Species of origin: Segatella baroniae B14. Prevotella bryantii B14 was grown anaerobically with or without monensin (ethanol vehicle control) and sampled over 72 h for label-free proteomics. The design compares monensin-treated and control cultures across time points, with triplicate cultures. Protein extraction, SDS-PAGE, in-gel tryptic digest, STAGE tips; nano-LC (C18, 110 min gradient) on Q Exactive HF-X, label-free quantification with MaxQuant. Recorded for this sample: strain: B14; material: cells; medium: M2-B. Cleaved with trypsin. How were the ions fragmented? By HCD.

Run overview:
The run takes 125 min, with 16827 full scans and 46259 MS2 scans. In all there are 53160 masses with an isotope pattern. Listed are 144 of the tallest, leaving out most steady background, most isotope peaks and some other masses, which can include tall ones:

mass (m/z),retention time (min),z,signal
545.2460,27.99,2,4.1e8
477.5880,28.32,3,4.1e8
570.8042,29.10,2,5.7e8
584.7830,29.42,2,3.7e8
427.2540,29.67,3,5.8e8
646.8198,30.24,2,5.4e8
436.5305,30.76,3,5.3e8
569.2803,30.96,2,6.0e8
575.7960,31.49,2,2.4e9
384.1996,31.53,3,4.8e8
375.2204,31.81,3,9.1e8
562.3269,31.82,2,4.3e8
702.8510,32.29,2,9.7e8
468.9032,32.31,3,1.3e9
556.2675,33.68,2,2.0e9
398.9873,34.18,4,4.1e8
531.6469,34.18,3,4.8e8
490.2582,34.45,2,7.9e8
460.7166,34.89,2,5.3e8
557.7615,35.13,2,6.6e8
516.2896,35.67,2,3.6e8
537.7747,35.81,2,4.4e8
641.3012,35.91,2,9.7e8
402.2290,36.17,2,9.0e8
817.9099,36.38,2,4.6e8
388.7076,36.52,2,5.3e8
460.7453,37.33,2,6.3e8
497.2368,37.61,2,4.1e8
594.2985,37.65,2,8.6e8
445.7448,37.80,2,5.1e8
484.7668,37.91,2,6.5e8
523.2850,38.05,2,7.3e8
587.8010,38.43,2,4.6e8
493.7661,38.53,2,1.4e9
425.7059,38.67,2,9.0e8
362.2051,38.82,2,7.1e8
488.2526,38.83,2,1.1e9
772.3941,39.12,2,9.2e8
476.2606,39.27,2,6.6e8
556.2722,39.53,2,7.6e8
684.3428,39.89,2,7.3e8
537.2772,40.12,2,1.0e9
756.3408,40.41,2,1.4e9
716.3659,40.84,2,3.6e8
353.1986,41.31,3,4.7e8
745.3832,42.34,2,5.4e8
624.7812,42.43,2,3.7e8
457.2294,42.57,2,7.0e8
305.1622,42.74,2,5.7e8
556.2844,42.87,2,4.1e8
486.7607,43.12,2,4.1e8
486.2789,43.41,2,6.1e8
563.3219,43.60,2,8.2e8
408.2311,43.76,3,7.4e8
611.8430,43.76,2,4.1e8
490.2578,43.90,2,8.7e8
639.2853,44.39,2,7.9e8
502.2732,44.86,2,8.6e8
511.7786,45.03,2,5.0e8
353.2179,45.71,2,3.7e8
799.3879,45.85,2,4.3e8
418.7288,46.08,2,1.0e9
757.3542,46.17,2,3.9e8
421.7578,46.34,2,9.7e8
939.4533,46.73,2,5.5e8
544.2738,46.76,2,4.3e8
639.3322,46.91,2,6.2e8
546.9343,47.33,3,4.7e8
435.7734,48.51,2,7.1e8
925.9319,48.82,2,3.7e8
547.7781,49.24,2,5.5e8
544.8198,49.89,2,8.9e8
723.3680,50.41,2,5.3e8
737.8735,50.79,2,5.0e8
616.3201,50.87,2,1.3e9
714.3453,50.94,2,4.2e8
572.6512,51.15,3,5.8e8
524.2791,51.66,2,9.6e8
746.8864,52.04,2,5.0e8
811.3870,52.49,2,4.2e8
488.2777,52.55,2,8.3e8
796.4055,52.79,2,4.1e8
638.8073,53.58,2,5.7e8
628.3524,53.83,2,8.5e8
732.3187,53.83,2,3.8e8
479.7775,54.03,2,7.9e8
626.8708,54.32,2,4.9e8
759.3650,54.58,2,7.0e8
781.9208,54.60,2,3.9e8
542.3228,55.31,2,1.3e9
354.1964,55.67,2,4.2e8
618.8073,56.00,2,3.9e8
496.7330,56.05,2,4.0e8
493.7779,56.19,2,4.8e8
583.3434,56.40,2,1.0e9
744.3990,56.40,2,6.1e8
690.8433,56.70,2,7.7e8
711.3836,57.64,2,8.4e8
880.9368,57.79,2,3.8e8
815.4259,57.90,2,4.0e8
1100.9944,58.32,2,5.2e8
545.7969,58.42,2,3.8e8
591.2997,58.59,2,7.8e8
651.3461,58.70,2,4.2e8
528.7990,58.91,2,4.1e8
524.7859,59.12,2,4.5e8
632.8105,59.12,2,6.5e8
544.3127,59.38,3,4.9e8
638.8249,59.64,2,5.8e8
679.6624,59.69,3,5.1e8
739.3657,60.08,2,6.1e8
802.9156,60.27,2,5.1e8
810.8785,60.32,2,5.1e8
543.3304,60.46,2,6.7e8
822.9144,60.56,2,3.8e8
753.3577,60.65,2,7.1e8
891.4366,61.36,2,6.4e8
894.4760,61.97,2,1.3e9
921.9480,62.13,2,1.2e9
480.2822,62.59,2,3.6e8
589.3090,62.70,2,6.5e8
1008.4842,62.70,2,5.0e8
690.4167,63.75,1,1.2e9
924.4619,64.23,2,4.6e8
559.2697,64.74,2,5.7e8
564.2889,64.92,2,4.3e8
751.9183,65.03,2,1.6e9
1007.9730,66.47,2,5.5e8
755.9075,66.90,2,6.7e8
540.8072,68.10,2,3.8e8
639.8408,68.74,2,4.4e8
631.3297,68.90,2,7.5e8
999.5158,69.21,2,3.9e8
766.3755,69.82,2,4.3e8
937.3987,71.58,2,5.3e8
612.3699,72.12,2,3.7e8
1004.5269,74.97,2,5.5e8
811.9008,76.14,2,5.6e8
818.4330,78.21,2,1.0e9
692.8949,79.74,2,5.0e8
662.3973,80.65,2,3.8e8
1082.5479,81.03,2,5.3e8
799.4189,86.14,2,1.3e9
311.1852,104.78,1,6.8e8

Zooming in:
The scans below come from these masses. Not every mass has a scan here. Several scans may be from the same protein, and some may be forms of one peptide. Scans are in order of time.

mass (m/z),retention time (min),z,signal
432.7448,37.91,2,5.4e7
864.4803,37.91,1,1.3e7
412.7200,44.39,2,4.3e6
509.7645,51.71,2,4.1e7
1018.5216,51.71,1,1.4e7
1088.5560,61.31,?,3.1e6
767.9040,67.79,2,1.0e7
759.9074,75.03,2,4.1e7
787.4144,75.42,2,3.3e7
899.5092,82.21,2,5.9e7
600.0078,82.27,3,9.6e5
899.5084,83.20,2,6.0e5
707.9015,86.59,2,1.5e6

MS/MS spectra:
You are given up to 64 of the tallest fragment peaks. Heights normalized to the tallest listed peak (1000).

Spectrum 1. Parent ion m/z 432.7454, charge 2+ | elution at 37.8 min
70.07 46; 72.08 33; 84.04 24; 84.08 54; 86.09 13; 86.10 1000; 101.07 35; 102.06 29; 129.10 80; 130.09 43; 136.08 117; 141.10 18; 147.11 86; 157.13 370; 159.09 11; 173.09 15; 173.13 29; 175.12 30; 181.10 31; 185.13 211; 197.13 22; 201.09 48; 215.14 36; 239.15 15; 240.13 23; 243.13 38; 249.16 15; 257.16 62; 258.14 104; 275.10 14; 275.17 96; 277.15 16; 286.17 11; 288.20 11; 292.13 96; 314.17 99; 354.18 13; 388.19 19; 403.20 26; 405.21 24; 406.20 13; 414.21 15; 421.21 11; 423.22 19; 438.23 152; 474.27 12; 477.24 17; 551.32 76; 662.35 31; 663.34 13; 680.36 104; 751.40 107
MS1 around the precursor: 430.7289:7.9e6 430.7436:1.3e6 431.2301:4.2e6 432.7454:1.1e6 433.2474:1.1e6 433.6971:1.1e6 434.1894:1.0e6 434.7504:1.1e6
Fragment ions: {"y(1)": 147.11, "y(2)": 275.17, "y(3)": 438.23, "y(4)": 551.32, "y(5)": 680.36, "y(6)": 751.40, "b(2)": 185.13, "b(3)": 314.17, "y(1)-18": 129.10, "y(1)-17": 130.09, "y(2)-18": 257.16, "y(2)-17": 258.14, "y(3)-17": 421.21, "y(5)-18": 662.35, "a(2)": 157.13, "a(3)": 286.17, "int(AE-28)": 173.09, "int(AE)": 201.09, "int(EI-28)": 215.14, "int(EI)": 243.13, "int(IY-28)": 249.16, "int(IY)": 277.15, "int(YQ)": 292.13, "int(EIY-18)": 388.19, "int(IYQ)": 405.21, "int(EIY)": 406.20, "int(AEIY)": 477.24, "immonium E-18": 84.04, "immonium K-17": 84.08, "immonium L/I": 86.10, "immonium Q": 101.07, "immonium E": 102.06, "immonium Y": 136.08}
Best hit: LAEIYQK
Chance of being right: 99%
Protein: Thioredoxin family protein (PBR_1467, D8DTI3, Segatella baroniae)

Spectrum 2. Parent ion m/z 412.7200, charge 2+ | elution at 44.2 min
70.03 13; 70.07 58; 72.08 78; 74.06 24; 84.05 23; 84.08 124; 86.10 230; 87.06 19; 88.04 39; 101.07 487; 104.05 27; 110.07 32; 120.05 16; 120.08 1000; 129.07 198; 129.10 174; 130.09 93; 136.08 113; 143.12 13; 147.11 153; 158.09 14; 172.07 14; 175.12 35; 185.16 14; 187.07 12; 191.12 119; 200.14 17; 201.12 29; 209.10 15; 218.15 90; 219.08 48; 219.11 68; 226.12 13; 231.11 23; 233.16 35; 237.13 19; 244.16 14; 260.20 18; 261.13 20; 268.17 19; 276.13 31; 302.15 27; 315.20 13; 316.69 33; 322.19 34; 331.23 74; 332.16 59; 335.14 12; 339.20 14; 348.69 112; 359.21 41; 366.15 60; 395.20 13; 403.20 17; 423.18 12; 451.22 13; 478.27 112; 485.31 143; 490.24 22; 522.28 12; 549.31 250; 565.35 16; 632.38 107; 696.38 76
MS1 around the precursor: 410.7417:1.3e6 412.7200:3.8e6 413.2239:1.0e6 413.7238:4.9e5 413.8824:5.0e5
Fragment ions: {"y(1)": 147.11, "y(2)": 218.15, "y(3)": 331.23, "y(4)": 478.27, "y(5)": 549.31, "y(6)": 696.38, "y(6)(2+)": 348.69, "b(2)": 129.07, "b(3)": 276.13, "y(1)-18": 129.10, "y(1)-17": 130.09, "y(2)-18": 200.14, "y(2)-17": 201.12, "y(5)-64": 485.31, "y(6)-64": 632.38, "y(6)-64(2+)": 316.69, "a(2)": 101.07, "int(AF-28)": 191.12, "int(AM(+15.99))": 219.08, "int(AF)": 219.11, "int(M(+15.99)L)": 261.13, "int(AM(+15.99)L)": 332.16, "int(FAM(+15.99))": 366.15, "immonium K-17": 84.08, "immonium L/I": 86.10, "immonium M": 104.05, "immonium F": 120.08}
Best hit: GAFAM(+15.99)LAK
Chance of being right: 99%
Protein: Thioredoxin family protein (PBR_1467, D8DTI3, Segatella baroniae)

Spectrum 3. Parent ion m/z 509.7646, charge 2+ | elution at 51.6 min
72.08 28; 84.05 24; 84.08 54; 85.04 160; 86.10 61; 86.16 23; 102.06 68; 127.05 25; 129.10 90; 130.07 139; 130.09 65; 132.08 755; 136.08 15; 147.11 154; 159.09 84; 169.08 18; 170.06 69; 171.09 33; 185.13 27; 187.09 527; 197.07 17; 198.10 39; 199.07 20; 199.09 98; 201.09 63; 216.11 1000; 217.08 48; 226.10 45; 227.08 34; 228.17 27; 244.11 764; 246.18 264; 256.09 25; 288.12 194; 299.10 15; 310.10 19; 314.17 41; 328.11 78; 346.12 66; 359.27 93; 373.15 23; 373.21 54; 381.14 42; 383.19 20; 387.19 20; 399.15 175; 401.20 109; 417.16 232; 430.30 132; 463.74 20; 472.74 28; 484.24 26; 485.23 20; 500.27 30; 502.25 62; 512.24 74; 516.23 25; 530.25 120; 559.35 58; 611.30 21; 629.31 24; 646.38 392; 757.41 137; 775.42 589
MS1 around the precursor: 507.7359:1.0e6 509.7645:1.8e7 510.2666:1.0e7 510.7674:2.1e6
Fragment ions: {"y(1)": 147.11, "y(2)": 246.18, "y(3)": 359.27, "y(4)": 430.30, "y(5)": 559.35, "y(6)": 646.38, "y(7)": 775.42, "b(2)": 244.11, "b(3)": 373.15, "y(1)-18": 129.10, "y(1)-17": 130.09, "y(2)-18": 228.17, "y(7)-18": 757.41, "y(8)-17(2+)": 472.74, "b(2)-18": 226.10, "a(2)": 216.11, "int(AI)": 185.13, "int(ES-18)": 199.07, "int(EA)": 201.09, "int(ES)": 217.08, "int(SEA)": 288.12, "int(EAI)": 314.17, "int(ESE-18)": 328.11, "int(ESE)": 346.12, "int(SEAI)": 401.20, "int(ESEA)": 417.16, "immonium V": 72.08, "immonium E-18": 84.05, "immonium K-17": 84.08, "immonium L/I": 86.10, "immonium E": 102.06, "immonium W": 159.09}
Best hit: GWESEAIVK
Chance of being right: 99%
Protein: Thioredoxin family protein (PBR_1467, D8DTI3, Segatella baroniae)

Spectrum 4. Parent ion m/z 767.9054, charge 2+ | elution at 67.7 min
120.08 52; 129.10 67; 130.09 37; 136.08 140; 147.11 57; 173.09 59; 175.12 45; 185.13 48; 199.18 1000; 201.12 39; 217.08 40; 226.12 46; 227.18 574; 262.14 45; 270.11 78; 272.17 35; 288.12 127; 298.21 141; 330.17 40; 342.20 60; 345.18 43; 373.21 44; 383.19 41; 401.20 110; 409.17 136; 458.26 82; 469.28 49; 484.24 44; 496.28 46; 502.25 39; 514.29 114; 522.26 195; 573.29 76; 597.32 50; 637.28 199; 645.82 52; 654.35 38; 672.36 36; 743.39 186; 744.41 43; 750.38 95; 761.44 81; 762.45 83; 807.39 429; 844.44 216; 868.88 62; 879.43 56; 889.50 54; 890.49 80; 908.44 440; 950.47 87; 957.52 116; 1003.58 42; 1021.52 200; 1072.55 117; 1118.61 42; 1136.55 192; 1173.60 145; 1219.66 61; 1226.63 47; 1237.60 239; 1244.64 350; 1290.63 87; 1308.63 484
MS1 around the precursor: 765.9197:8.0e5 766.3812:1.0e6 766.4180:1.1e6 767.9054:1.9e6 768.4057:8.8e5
Fragment ions: {"y(1)": 147.11, "y(2)": 262.14, "y(3)": 409.17, "y(4)": 522.26, "y(5)": 637.28, "y(6)": 750.38, "y(7)": 807.39, "y(8)": 908.44, "y(9)": 1021.52, "y(10)": 1136.55, "y(11)": 1237.60, "y(12)": 1308.63, "b(2)": 227.18, "b(3)": 298.21, "b(5)": 514.29, "y(1)-18": 129.10, "y(1)-17": 130.09, "y(3)-64": 345.18, "y(4)-64": 458.26, "y(5)-64": 573.29, "y(7)-64": 743.39, "y(8)-64": 844.44, "y(9)-64": 957.52, "y(10)-64": 1072.55, "y(11)-64": 1173.60, "y(12)-64": 1244.64, "y(12)-18": 1290.63, "y(12)-18(2+)": 645.82, "a(2)": 199.18, "int(AT)": 173.09, "int(IA)": 185.13, "int(TD)": 217.08, "int(ATD-18)": 270.11, "int(ATD)": 288.12, "int(TDL)": 330.17, "int(LDL)": 342.20, "int(IATD)": 401.20}
Best hit: IIATDLTGLDLM(+15.99)DK
Chance of being right: 99%
Protein: Thioredoxin family protein (PBR_1467, D8DTI3, Segatella baroniae)

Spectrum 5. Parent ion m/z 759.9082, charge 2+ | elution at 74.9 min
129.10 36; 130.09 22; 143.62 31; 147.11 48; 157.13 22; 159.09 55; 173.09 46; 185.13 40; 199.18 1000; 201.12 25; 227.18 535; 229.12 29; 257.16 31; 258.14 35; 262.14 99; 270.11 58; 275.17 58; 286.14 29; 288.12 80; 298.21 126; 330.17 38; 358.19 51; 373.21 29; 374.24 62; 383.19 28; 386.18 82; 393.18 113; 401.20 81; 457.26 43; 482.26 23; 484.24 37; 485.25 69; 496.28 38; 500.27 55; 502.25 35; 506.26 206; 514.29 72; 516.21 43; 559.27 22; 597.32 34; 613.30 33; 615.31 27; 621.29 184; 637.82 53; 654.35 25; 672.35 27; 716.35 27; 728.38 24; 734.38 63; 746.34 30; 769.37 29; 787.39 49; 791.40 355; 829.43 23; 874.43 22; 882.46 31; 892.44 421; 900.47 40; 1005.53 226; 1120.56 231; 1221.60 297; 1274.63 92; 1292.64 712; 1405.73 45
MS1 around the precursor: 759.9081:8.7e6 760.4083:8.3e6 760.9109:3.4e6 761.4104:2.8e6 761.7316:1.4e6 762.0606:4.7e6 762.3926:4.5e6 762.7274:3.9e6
Against scan 4, the neutral mass is about 15.99 Da lighter. Recurring here: that scan's b(2), b(3), b(5), y(1) and y(2). Moved by the same mass: scan 4's y(3) to 393.18, y(4) to 506.26, y(5) to 621.29, y(6) to 734.38, y(7) to 791.40.
Fragment ions: {"y(1)": 147.11, "y(2)": 262.14, "y(3)": 393.18, "y(4)": 506.26, "y(5)": 621.29, "y(6)": 734.38, "y(7)": 791.40, "y(8)": 892.44, "y(9)": 1005.53, "y(10)": 1120.56, "y(11)": 1221.60, "y(12)": 1292.64, "y(13)": 1405.73, "b(2)": 227.18, "b(3)": 298.21, "b(5)": 514.29, "y(1)-18": 129.10, "y(1)-17": 130.09, "y(8)-18": 874.43, "y(12)-18": 1274.63, "y(12)-18(2+)": 637.82, "b(5)-18": 496.28, "a(2)": 199.18, "int(IA-28)": 157.13, "int(AT)": 173.09, "int(IA)": 185.13, "int(DL-28)": 201.12, "int(DL)": 229.12, "int(ATD-18)": 270.11, "int(GLD)": 286.14, "int(ATD)": 288.12, "int(TDL)": 330.17, "int(IATD)": 401.20}
Best hit: IIATDLTGLDLMDK
Chance of being right: 99%
Protein: Thioredoxin family protein (PBR_1467, D8DTI3, Segatella baroniae)

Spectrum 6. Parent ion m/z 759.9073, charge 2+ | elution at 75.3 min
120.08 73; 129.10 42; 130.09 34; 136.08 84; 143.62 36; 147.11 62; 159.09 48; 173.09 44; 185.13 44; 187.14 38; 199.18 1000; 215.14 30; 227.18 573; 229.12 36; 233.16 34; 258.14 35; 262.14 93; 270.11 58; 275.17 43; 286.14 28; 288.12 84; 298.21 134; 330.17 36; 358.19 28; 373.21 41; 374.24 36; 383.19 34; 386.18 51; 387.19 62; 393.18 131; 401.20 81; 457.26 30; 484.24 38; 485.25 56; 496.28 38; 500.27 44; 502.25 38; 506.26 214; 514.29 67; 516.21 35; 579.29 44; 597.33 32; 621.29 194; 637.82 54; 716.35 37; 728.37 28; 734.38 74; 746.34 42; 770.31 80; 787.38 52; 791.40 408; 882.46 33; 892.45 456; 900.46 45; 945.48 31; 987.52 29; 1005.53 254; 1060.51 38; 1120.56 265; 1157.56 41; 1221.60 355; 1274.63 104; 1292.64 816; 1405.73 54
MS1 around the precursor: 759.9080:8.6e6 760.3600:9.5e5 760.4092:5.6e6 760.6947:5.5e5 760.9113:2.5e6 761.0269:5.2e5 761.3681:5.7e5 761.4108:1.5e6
Same precursor as scan 5 and at about the same time. The peaks in common include that scan's y(6), y(7), y(8), y(9), y(10), y(11), y(12) and y(13).
Fragment ions: {"y(1)": 147.11, "y(2)": 262.14, "y(3)": 393.18, "y(4)": 506.26, "y(5)": 621.29, "y(6)": 734.38, "y(7)": 791.40, "y(8)": 892.45, "y(9)": 1005.53, "y(10)": 1120.56, "y(11)": 1221.60, "y(12)": 1292.64, "y(13)": 1405.73, "b(2)": 227.18, "b(3)": 298.21, "b(5)": 514.29, "y(1)-18": 129.10, "y(1)-17": 130.09, "y(9)-18": 987.52, "y(12)-18": 1274.63, "y(12)-18(2+)": 637.82, "b(5)-18": 496.28, "a(2)": 199.18, "int(AT)": 173.09, "int(IA)": 185.13, "int(LT-28)": 187.14, "int(LT)": 215.14, "int(DL)": 229.12, "int(ATD-18)": 270.11, "int(GLD)": 286.14, "int(ATD)": 288.12, "int(TDL)": 330.17, "int(DLTG)": 387.19, "int(IATD)": 401.20}
Best hit: IIATDLTGLDLMDK
Chance of being right: 99%
Protein: Thioredoxin family protein (PBR_1467, D8DTI3, Segatella baroniae)

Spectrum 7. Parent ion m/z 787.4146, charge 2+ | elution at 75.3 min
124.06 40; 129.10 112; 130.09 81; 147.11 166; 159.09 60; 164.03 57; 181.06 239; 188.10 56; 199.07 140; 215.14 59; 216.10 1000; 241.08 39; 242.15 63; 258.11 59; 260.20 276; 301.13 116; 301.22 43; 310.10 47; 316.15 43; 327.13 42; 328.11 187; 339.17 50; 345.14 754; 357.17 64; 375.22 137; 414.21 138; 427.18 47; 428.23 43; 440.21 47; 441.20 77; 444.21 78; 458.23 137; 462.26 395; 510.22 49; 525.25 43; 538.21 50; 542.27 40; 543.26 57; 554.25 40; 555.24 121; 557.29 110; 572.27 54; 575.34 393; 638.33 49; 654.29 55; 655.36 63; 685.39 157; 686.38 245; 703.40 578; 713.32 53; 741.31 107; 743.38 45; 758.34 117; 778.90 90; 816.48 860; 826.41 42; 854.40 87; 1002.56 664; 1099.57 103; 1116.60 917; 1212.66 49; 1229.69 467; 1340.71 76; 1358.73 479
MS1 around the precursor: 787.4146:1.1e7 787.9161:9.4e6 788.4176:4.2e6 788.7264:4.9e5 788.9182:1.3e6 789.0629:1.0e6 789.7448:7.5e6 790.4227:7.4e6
Fragment ions: {"y(1)": 147.11, "y(2)": 260.20, "y(3)": 375.22, "y(4)": 462.26, "y(5)": 575.34, "y(6)": 703.40, "y(7)": 816.48, "y(8)": 1002.56, "y(9)": 1116.60, "y(10)": 1229.69, "y(11)": 1358.73, "b(2)": 216.10, "b(3)": 345.14, "b(4)": 458.23, "b(5)": 572.27, "b(6)": 758.34, "y(1)-18": 129.10, "y(1)-17": 130.09, "y(6)-18": 685.39, "y(6)-17": 686.38, "y(9)-17": 1099.57, "y(10)-17": 1212.66, "y(11)-18": 1340.71, "b(2)-17": 199.07, "b(3)-18": 327.13, "b(3)-17": 328.11, "b(4)-18": 440.21, "b(4)-17": 441.20, "b(5)-18": 554.25, "b(5)-17": 555.24, "b(7)-17": 854.40, "a(2)": 188.10, "p-17(2+)": 778.90, "int(IQ)": 242.15, "int(QE)": 258.11, "int(NW)": 301.13, "int(LSD)": 316.15, "int(ELN-18)": 339.17, "int(ELN)": 357.17, "int(LNW)": 414.21, "int(WIQ)": 428.23, "int(QLSD)": 444.21, "int(NWIQ)": 542.27, "immonium W": 159.09}
Best hit: SQELNWIQLSDLK
Chance of being right: 99%
Protein: Thioredoxin family protein (PBR_1467, D8DTI3, Segatella baroniae)

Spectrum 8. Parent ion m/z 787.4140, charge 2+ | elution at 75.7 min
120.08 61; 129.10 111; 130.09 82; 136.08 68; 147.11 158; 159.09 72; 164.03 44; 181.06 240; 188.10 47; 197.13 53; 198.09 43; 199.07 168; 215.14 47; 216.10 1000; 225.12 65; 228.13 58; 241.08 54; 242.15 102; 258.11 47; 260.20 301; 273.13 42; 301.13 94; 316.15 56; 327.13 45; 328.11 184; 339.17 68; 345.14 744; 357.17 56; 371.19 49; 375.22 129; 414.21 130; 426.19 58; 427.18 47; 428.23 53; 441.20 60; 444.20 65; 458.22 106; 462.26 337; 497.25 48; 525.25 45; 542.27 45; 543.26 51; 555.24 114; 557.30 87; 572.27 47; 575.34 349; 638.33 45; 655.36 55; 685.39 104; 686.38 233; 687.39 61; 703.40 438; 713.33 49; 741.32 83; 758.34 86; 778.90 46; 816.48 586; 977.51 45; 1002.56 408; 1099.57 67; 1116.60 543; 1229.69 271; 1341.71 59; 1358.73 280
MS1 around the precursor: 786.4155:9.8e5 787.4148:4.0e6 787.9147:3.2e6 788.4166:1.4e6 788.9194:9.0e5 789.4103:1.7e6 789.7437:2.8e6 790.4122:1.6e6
Same precursor as scan 7 and at about the same time. The peaks in common include that scan's y(4), y(5), y(6), y(7), y(8), y(9), y(10) and y(11).
Fragment ions: {"y(1)": 147.11, "y(2)": 260.20, "y(3)": 375.22, "y(4)": 462.26, "y(5)": 575.34, "y(6)": 703.40, "y(7)": 816.48, "y(8)": 1002.56, "y(9)": 1116.60, "y(10)": 1229.69, "y(11)": 1358.73, "b(2)": 216.10, "b(3)": 345.14, "b(4)": 458.22, "b(5)": 572.27, "b(6)": 758.34, "y(1)-18": 129.10, "y(1)-17": 130.09, "y(6)-18": 685.39, "y(6)-17": 686.38, "y(11)-17": 1341.71, "b(2)-18": 198.09, "b(2)-17": 199.07, "b(3)-18": 327.13, "b(3)-17": 328.11, "b(4)-17": 441.20, "b(5)-17": 555.24, "b(6)-17": 741.32, "a(2)": 188.10, "p-17(2+)": 778.90, "int(LN)": 228.13, "int(IQ)": 242.15, "int(QE)": 258.11, "int(NW-28)": 273.13, "int(NW)": 301.13, "int(LSD)": 316.15, "int(ELN-18)": 339.17, "int(ELN)": 357.17, "int(QEL)": 371.19, "int(LNW)": 414.21, "int(WIQ)": 428.23, "int(NWIQ)": 542.27, "int(ELNW)": 543.26, "immonium W": 159.09}
Best hit: SQELNWIQLSDLK
Chance of being right: 99%
Protein: Thioredoxin family protein (PBR_1467, D8DTI3, Segatella baroniae)

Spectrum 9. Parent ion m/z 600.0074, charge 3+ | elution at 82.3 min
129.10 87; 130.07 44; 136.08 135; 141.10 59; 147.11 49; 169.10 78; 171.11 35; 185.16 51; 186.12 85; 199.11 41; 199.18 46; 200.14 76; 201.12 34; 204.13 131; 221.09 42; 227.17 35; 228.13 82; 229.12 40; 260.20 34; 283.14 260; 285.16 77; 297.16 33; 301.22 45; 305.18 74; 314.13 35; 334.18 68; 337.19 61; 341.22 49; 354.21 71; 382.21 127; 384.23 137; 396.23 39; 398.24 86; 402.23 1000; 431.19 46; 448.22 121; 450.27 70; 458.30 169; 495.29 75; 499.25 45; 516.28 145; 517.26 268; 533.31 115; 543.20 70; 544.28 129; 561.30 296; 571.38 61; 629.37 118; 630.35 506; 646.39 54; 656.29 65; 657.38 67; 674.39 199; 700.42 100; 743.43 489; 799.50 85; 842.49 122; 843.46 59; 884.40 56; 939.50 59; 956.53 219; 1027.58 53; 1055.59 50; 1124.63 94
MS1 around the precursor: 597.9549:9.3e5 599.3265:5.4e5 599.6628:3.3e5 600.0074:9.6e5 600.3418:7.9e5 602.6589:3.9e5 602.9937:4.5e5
Fragment ions: {"y(1)": 147.11, "y(2)": 204.13, "y(3)": 305.18, "y(4)": 402.23, "y(5)": 517.26, "y(6)": 630.35, "y(7)": 743.43, "y(8)": 842.49, "y(10)": 1027.58, "y(11)": 1124.63, "b(2)": 221.09, "b(3)": 334.18, "b(4)": 448.22, "b(5)": 561.30, "b(6)": 674.39, "b(9)": 956.53, "b(10)": 1055.59, "y(1)-18": 129.10, "y(2)-18": 186.12, "y(4)-18": 384.23, "y(5)-18": 499.25, "b(4)-17": 431.19, "b(5)-17": 544.28, "b(9)-17": 939.50, "a(5)": 533.31, "a(6)": 646.39, "int(PA-28)": 141.10, "int(PA)": 169.10, "int(GL)": 171.11, "int(PT)": 199.11, "int(II-28)": 199.18, "int(LN-28)": 200.14, "int(ID-28)": 201.12, "int(II)": 227.17, "int(LN)": 228.13, "int(ID)": 229.12, "int(PAN)": 283.14, "int(GLN)": 285.16, "int(DPT)": 314.13, "int(LNI)": 341.22, "int(PANV)": 382.21, "int(IPAN)": 396.23, "int(GLNI)": 398.24, "int(PANVL)": 495.29, "immonium Y": 136.08}
Best hit: YGLNIIPANVLIDPTGK
Chance of being right: 99%
Protein: Thioredoxin family protein (PBR_1467, D8DTI3, Segatella baroniae)

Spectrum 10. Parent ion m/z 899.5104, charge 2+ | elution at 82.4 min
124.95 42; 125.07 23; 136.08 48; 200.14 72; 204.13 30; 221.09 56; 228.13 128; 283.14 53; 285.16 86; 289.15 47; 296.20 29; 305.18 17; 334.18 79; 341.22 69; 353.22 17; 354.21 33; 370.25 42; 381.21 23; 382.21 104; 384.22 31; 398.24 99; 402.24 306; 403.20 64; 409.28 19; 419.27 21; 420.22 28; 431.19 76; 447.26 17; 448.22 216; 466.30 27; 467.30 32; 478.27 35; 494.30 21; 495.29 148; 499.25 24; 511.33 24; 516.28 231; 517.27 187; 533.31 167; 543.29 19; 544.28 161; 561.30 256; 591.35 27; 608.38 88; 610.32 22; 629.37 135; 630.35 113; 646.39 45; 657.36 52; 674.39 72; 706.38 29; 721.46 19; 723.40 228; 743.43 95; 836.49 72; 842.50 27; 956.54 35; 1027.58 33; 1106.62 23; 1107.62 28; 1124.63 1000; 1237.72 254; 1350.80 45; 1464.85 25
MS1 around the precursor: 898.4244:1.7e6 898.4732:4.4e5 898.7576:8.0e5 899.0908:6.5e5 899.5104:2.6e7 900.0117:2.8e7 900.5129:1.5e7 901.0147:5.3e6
Same neutral mass as scan 9, at another charge and at about the same time. The peaks in common include that scan's y(3), y(4), y(5), y(6), y(7), y(8), y(10) and y(11).
Fragment ions: {"y(2)": 204.13, "y(3)": 305.18, "y(4)": 402.24, "y(5)": 517.27, "y(6)": 630.35, "y(7)": 743.43, "y(8)": 842.50, "y(9)": 956.54, "y(10)": 1027.58, "y(11)": 1124.63, "y(12)": 1237.72, "y(13)": 1350.80, "y(14)": 1464.85, "b(2)": 221.09, "b(3)": 334.18, "b(4)": 448.22, "b(5)": 561.30, "b(6)": 674.39, "y(4)-18": 384.22, "y(5)-18": 499.25, "y(11)-18": 1106.62, "y(11)-17": 1107.62, "b(4)-17": 431.19, "b(5)-18": 543.29, "b(5)-17": 544.28, "b(6)-17": 657.36, "a(4)": 420.22, "a(5)": 533.31, "a(6)": 646.39, "int(LN-28)": 200.14, "int(LN)": 228.13, "int(PAN)": 283.14, "int(GLN)": 285.16, "int(LNI)": 341.22, "int(PANV)": 382.21, "int(GLNI)": 398.24, "int(PANVL)": 495.29, "int(PANVLI)": 608.38, "immonium Y": 136.08}
Best hit: YGLNIIPANVLIDPTGK
Chance of being right: 99%
Protein: Thioredoxin family protein (PBR_1467, D8DTI3, Segatella baroniae)

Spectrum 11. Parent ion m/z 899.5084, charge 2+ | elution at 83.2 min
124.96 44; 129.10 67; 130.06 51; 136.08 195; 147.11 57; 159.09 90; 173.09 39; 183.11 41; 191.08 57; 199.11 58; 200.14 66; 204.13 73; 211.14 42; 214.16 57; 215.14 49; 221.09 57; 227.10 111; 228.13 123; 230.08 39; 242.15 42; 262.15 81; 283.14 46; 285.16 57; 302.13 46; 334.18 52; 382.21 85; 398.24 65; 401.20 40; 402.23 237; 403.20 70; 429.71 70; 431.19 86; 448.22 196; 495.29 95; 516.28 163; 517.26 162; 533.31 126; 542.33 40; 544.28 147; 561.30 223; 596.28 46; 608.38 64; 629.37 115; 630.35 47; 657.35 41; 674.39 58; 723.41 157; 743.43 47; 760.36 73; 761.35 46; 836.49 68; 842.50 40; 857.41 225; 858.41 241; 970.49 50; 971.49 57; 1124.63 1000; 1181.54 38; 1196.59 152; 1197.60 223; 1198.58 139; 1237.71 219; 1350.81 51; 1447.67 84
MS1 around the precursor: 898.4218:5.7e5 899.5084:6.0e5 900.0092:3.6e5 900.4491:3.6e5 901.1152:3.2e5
Same neutral mass as scan 9, in a different charge state. Recurring here: that scan's b(6), y(1), y(2), y(4), y(5), y(7), y(8) and y(11).
Fragment ions: {"y(1)": 147.11, "y(2)": 204.13, "y(4)": 402.23, "y(5)": 517.26, "y(7)": 743.43, "y(8)": 842.50, "y(11)": 1124.63, "y(12)": 1237.71, "y(13)": 1350.81, "b(2)": 221.09, "b(3)": 334.18, "b(4)": 448.22, "b(5)": 561.30, "b(6)": 674.39, "y(1)-18": 129.10, "b(4)-17": 431.19, "b(5)-17": 544.28, "a(5)": 533.31, "int(PT)": 199.11, "int(LN-28)": 200.14, "int(IP)": 211.14, "int(LN)": 228.13, "int(PAN)": 283.14, "int(GLN)": 285.16, "int(PANV)": 382.21, "int(GLNI)": 398.24, "int(PANVL)": 495.29, "int(PANVLI)": 608.38, "immonium Y": 136.08}
Best hit: YGLNIIPANVLIDPTGK
Chance of being right: 99%
Protein: Thioredoxin family protein (PBR_1467, D8DTI3, Segatella baroniae)

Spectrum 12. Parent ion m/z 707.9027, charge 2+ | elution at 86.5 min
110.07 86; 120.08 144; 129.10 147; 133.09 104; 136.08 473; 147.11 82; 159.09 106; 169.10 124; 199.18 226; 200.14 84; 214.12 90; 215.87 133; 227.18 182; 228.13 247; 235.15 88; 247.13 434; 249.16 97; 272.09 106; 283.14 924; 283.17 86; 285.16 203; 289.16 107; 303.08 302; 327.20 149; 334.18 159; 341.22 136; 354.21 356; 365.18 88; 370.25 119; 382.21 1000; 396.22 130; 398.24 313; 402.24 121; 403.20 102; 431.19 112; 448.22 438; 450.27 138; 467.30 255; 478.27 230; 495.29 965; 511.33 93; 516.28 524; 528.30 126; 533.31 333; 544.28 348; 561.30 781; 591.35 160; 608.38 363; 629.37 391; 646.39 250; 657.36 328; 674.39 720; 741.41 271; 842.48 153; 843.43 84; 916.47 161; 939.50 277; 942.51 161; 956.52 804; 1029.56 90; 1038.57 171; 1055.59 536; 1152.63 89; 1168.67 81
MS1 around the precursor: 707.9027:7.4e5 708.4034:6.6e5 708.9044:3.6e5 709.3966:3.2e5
Relative to scan 9, the neutral mass is about 383.21 Da lighter. The peaks in common include that scan's b(3), b(4), b(5), b(6), b(9) and b(10). Moved by the same mass: scan 9's y(6) to 247.13 (y(2) here), y(11) to 741.41 (y(7) here).
Fragment ions: {"y(2)": 247.13, "y(7)": 741.41, "b(3)": 334.18, "b(4)": 448.22, "b(5)": 561.30, "b(6)": 674.39, "b(8)": 842.48, "b(9)": 956.52, "b(10)": 1055.59, "b(11)": 1168.67, "b(4)-17": 431.19, "b(5)-17": 544.28, "b(6)-17": 657.36, "b(9)-17": 939.50, "b(10)-17": 1038.57, "a(5)": 533.31, "a(6)": 646.39, "int(PAN)": 283.14, "int(GLN)": 285.16, "int(NVL)": 327.20, "int(LNI)": 341.22, "int(PANV)": 382.21, "int(IPAN)": 396.22, "int(GLNI)": 398.24, "int(PANVL)": 495.29, "int(PANVLI)": 608.38, "immonium Y": 136.08}
Best hit: YGLNIIPANVLID
Chance of being right: 99%
Protein: Thioredoxin family protein (PBR_1467, D8DTI3, Segatella baroniae)

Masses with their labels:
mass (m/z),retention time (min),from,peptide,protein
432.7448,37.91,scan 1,LAEIYQK,Thioredoxin family protein (D8DTI3)
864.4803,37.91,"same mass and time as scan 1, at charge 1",LAEIYQK,Thioredoxin family protein (D8DTI3)
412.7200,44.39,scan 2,GAFAM(+15.99)LAK,Thioredoxin family protein (D8DTI3)
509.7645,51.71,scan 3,GWESEAIVK,Thioredoxin family protein (D8DTI3)
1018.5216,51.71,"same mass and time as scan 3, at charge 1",GWESEAIVK,Thioredoxin family protein (D8DTI3)
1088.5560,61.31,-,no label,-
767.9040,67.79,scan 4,IIATDLTGLDLM(+15.99)DK,Thioredoxin family protein (D8DTI3)
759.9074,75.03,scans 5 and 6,IIATDLTGLDLMDK,Thioredoxin family protein (D8DTI3)
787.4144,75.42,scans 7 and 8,SQELNWIQLSDLK,Thioredoxin family protein (D8DTI3)
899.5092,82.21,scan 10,YGLNIIPANVLIDPTGK,Thioredoxin family protein (D8DTI3)
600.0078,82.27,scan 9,YGLNIIPANVLIDPTGK,Thioredoxin family protein (D8DTI3)
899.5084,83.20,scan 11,YGLNIIPANVLIDPTGK,Thioredoxin family protein (D8DTI3)
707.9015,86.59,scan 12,YGLNIIPANVLID,Thioredoxin family protein (D8DTI3)

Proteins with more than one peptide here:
- Scans 1, 2, 3, 4, 5, 6, 7, 8, 9, 10, 11 and 12: 7 peptides of Thioredoxin family protein (PBR_1467, D8DTI3, Segatella baroniae). These scans cover residues 208-215 and 297-356 of its 356 residues.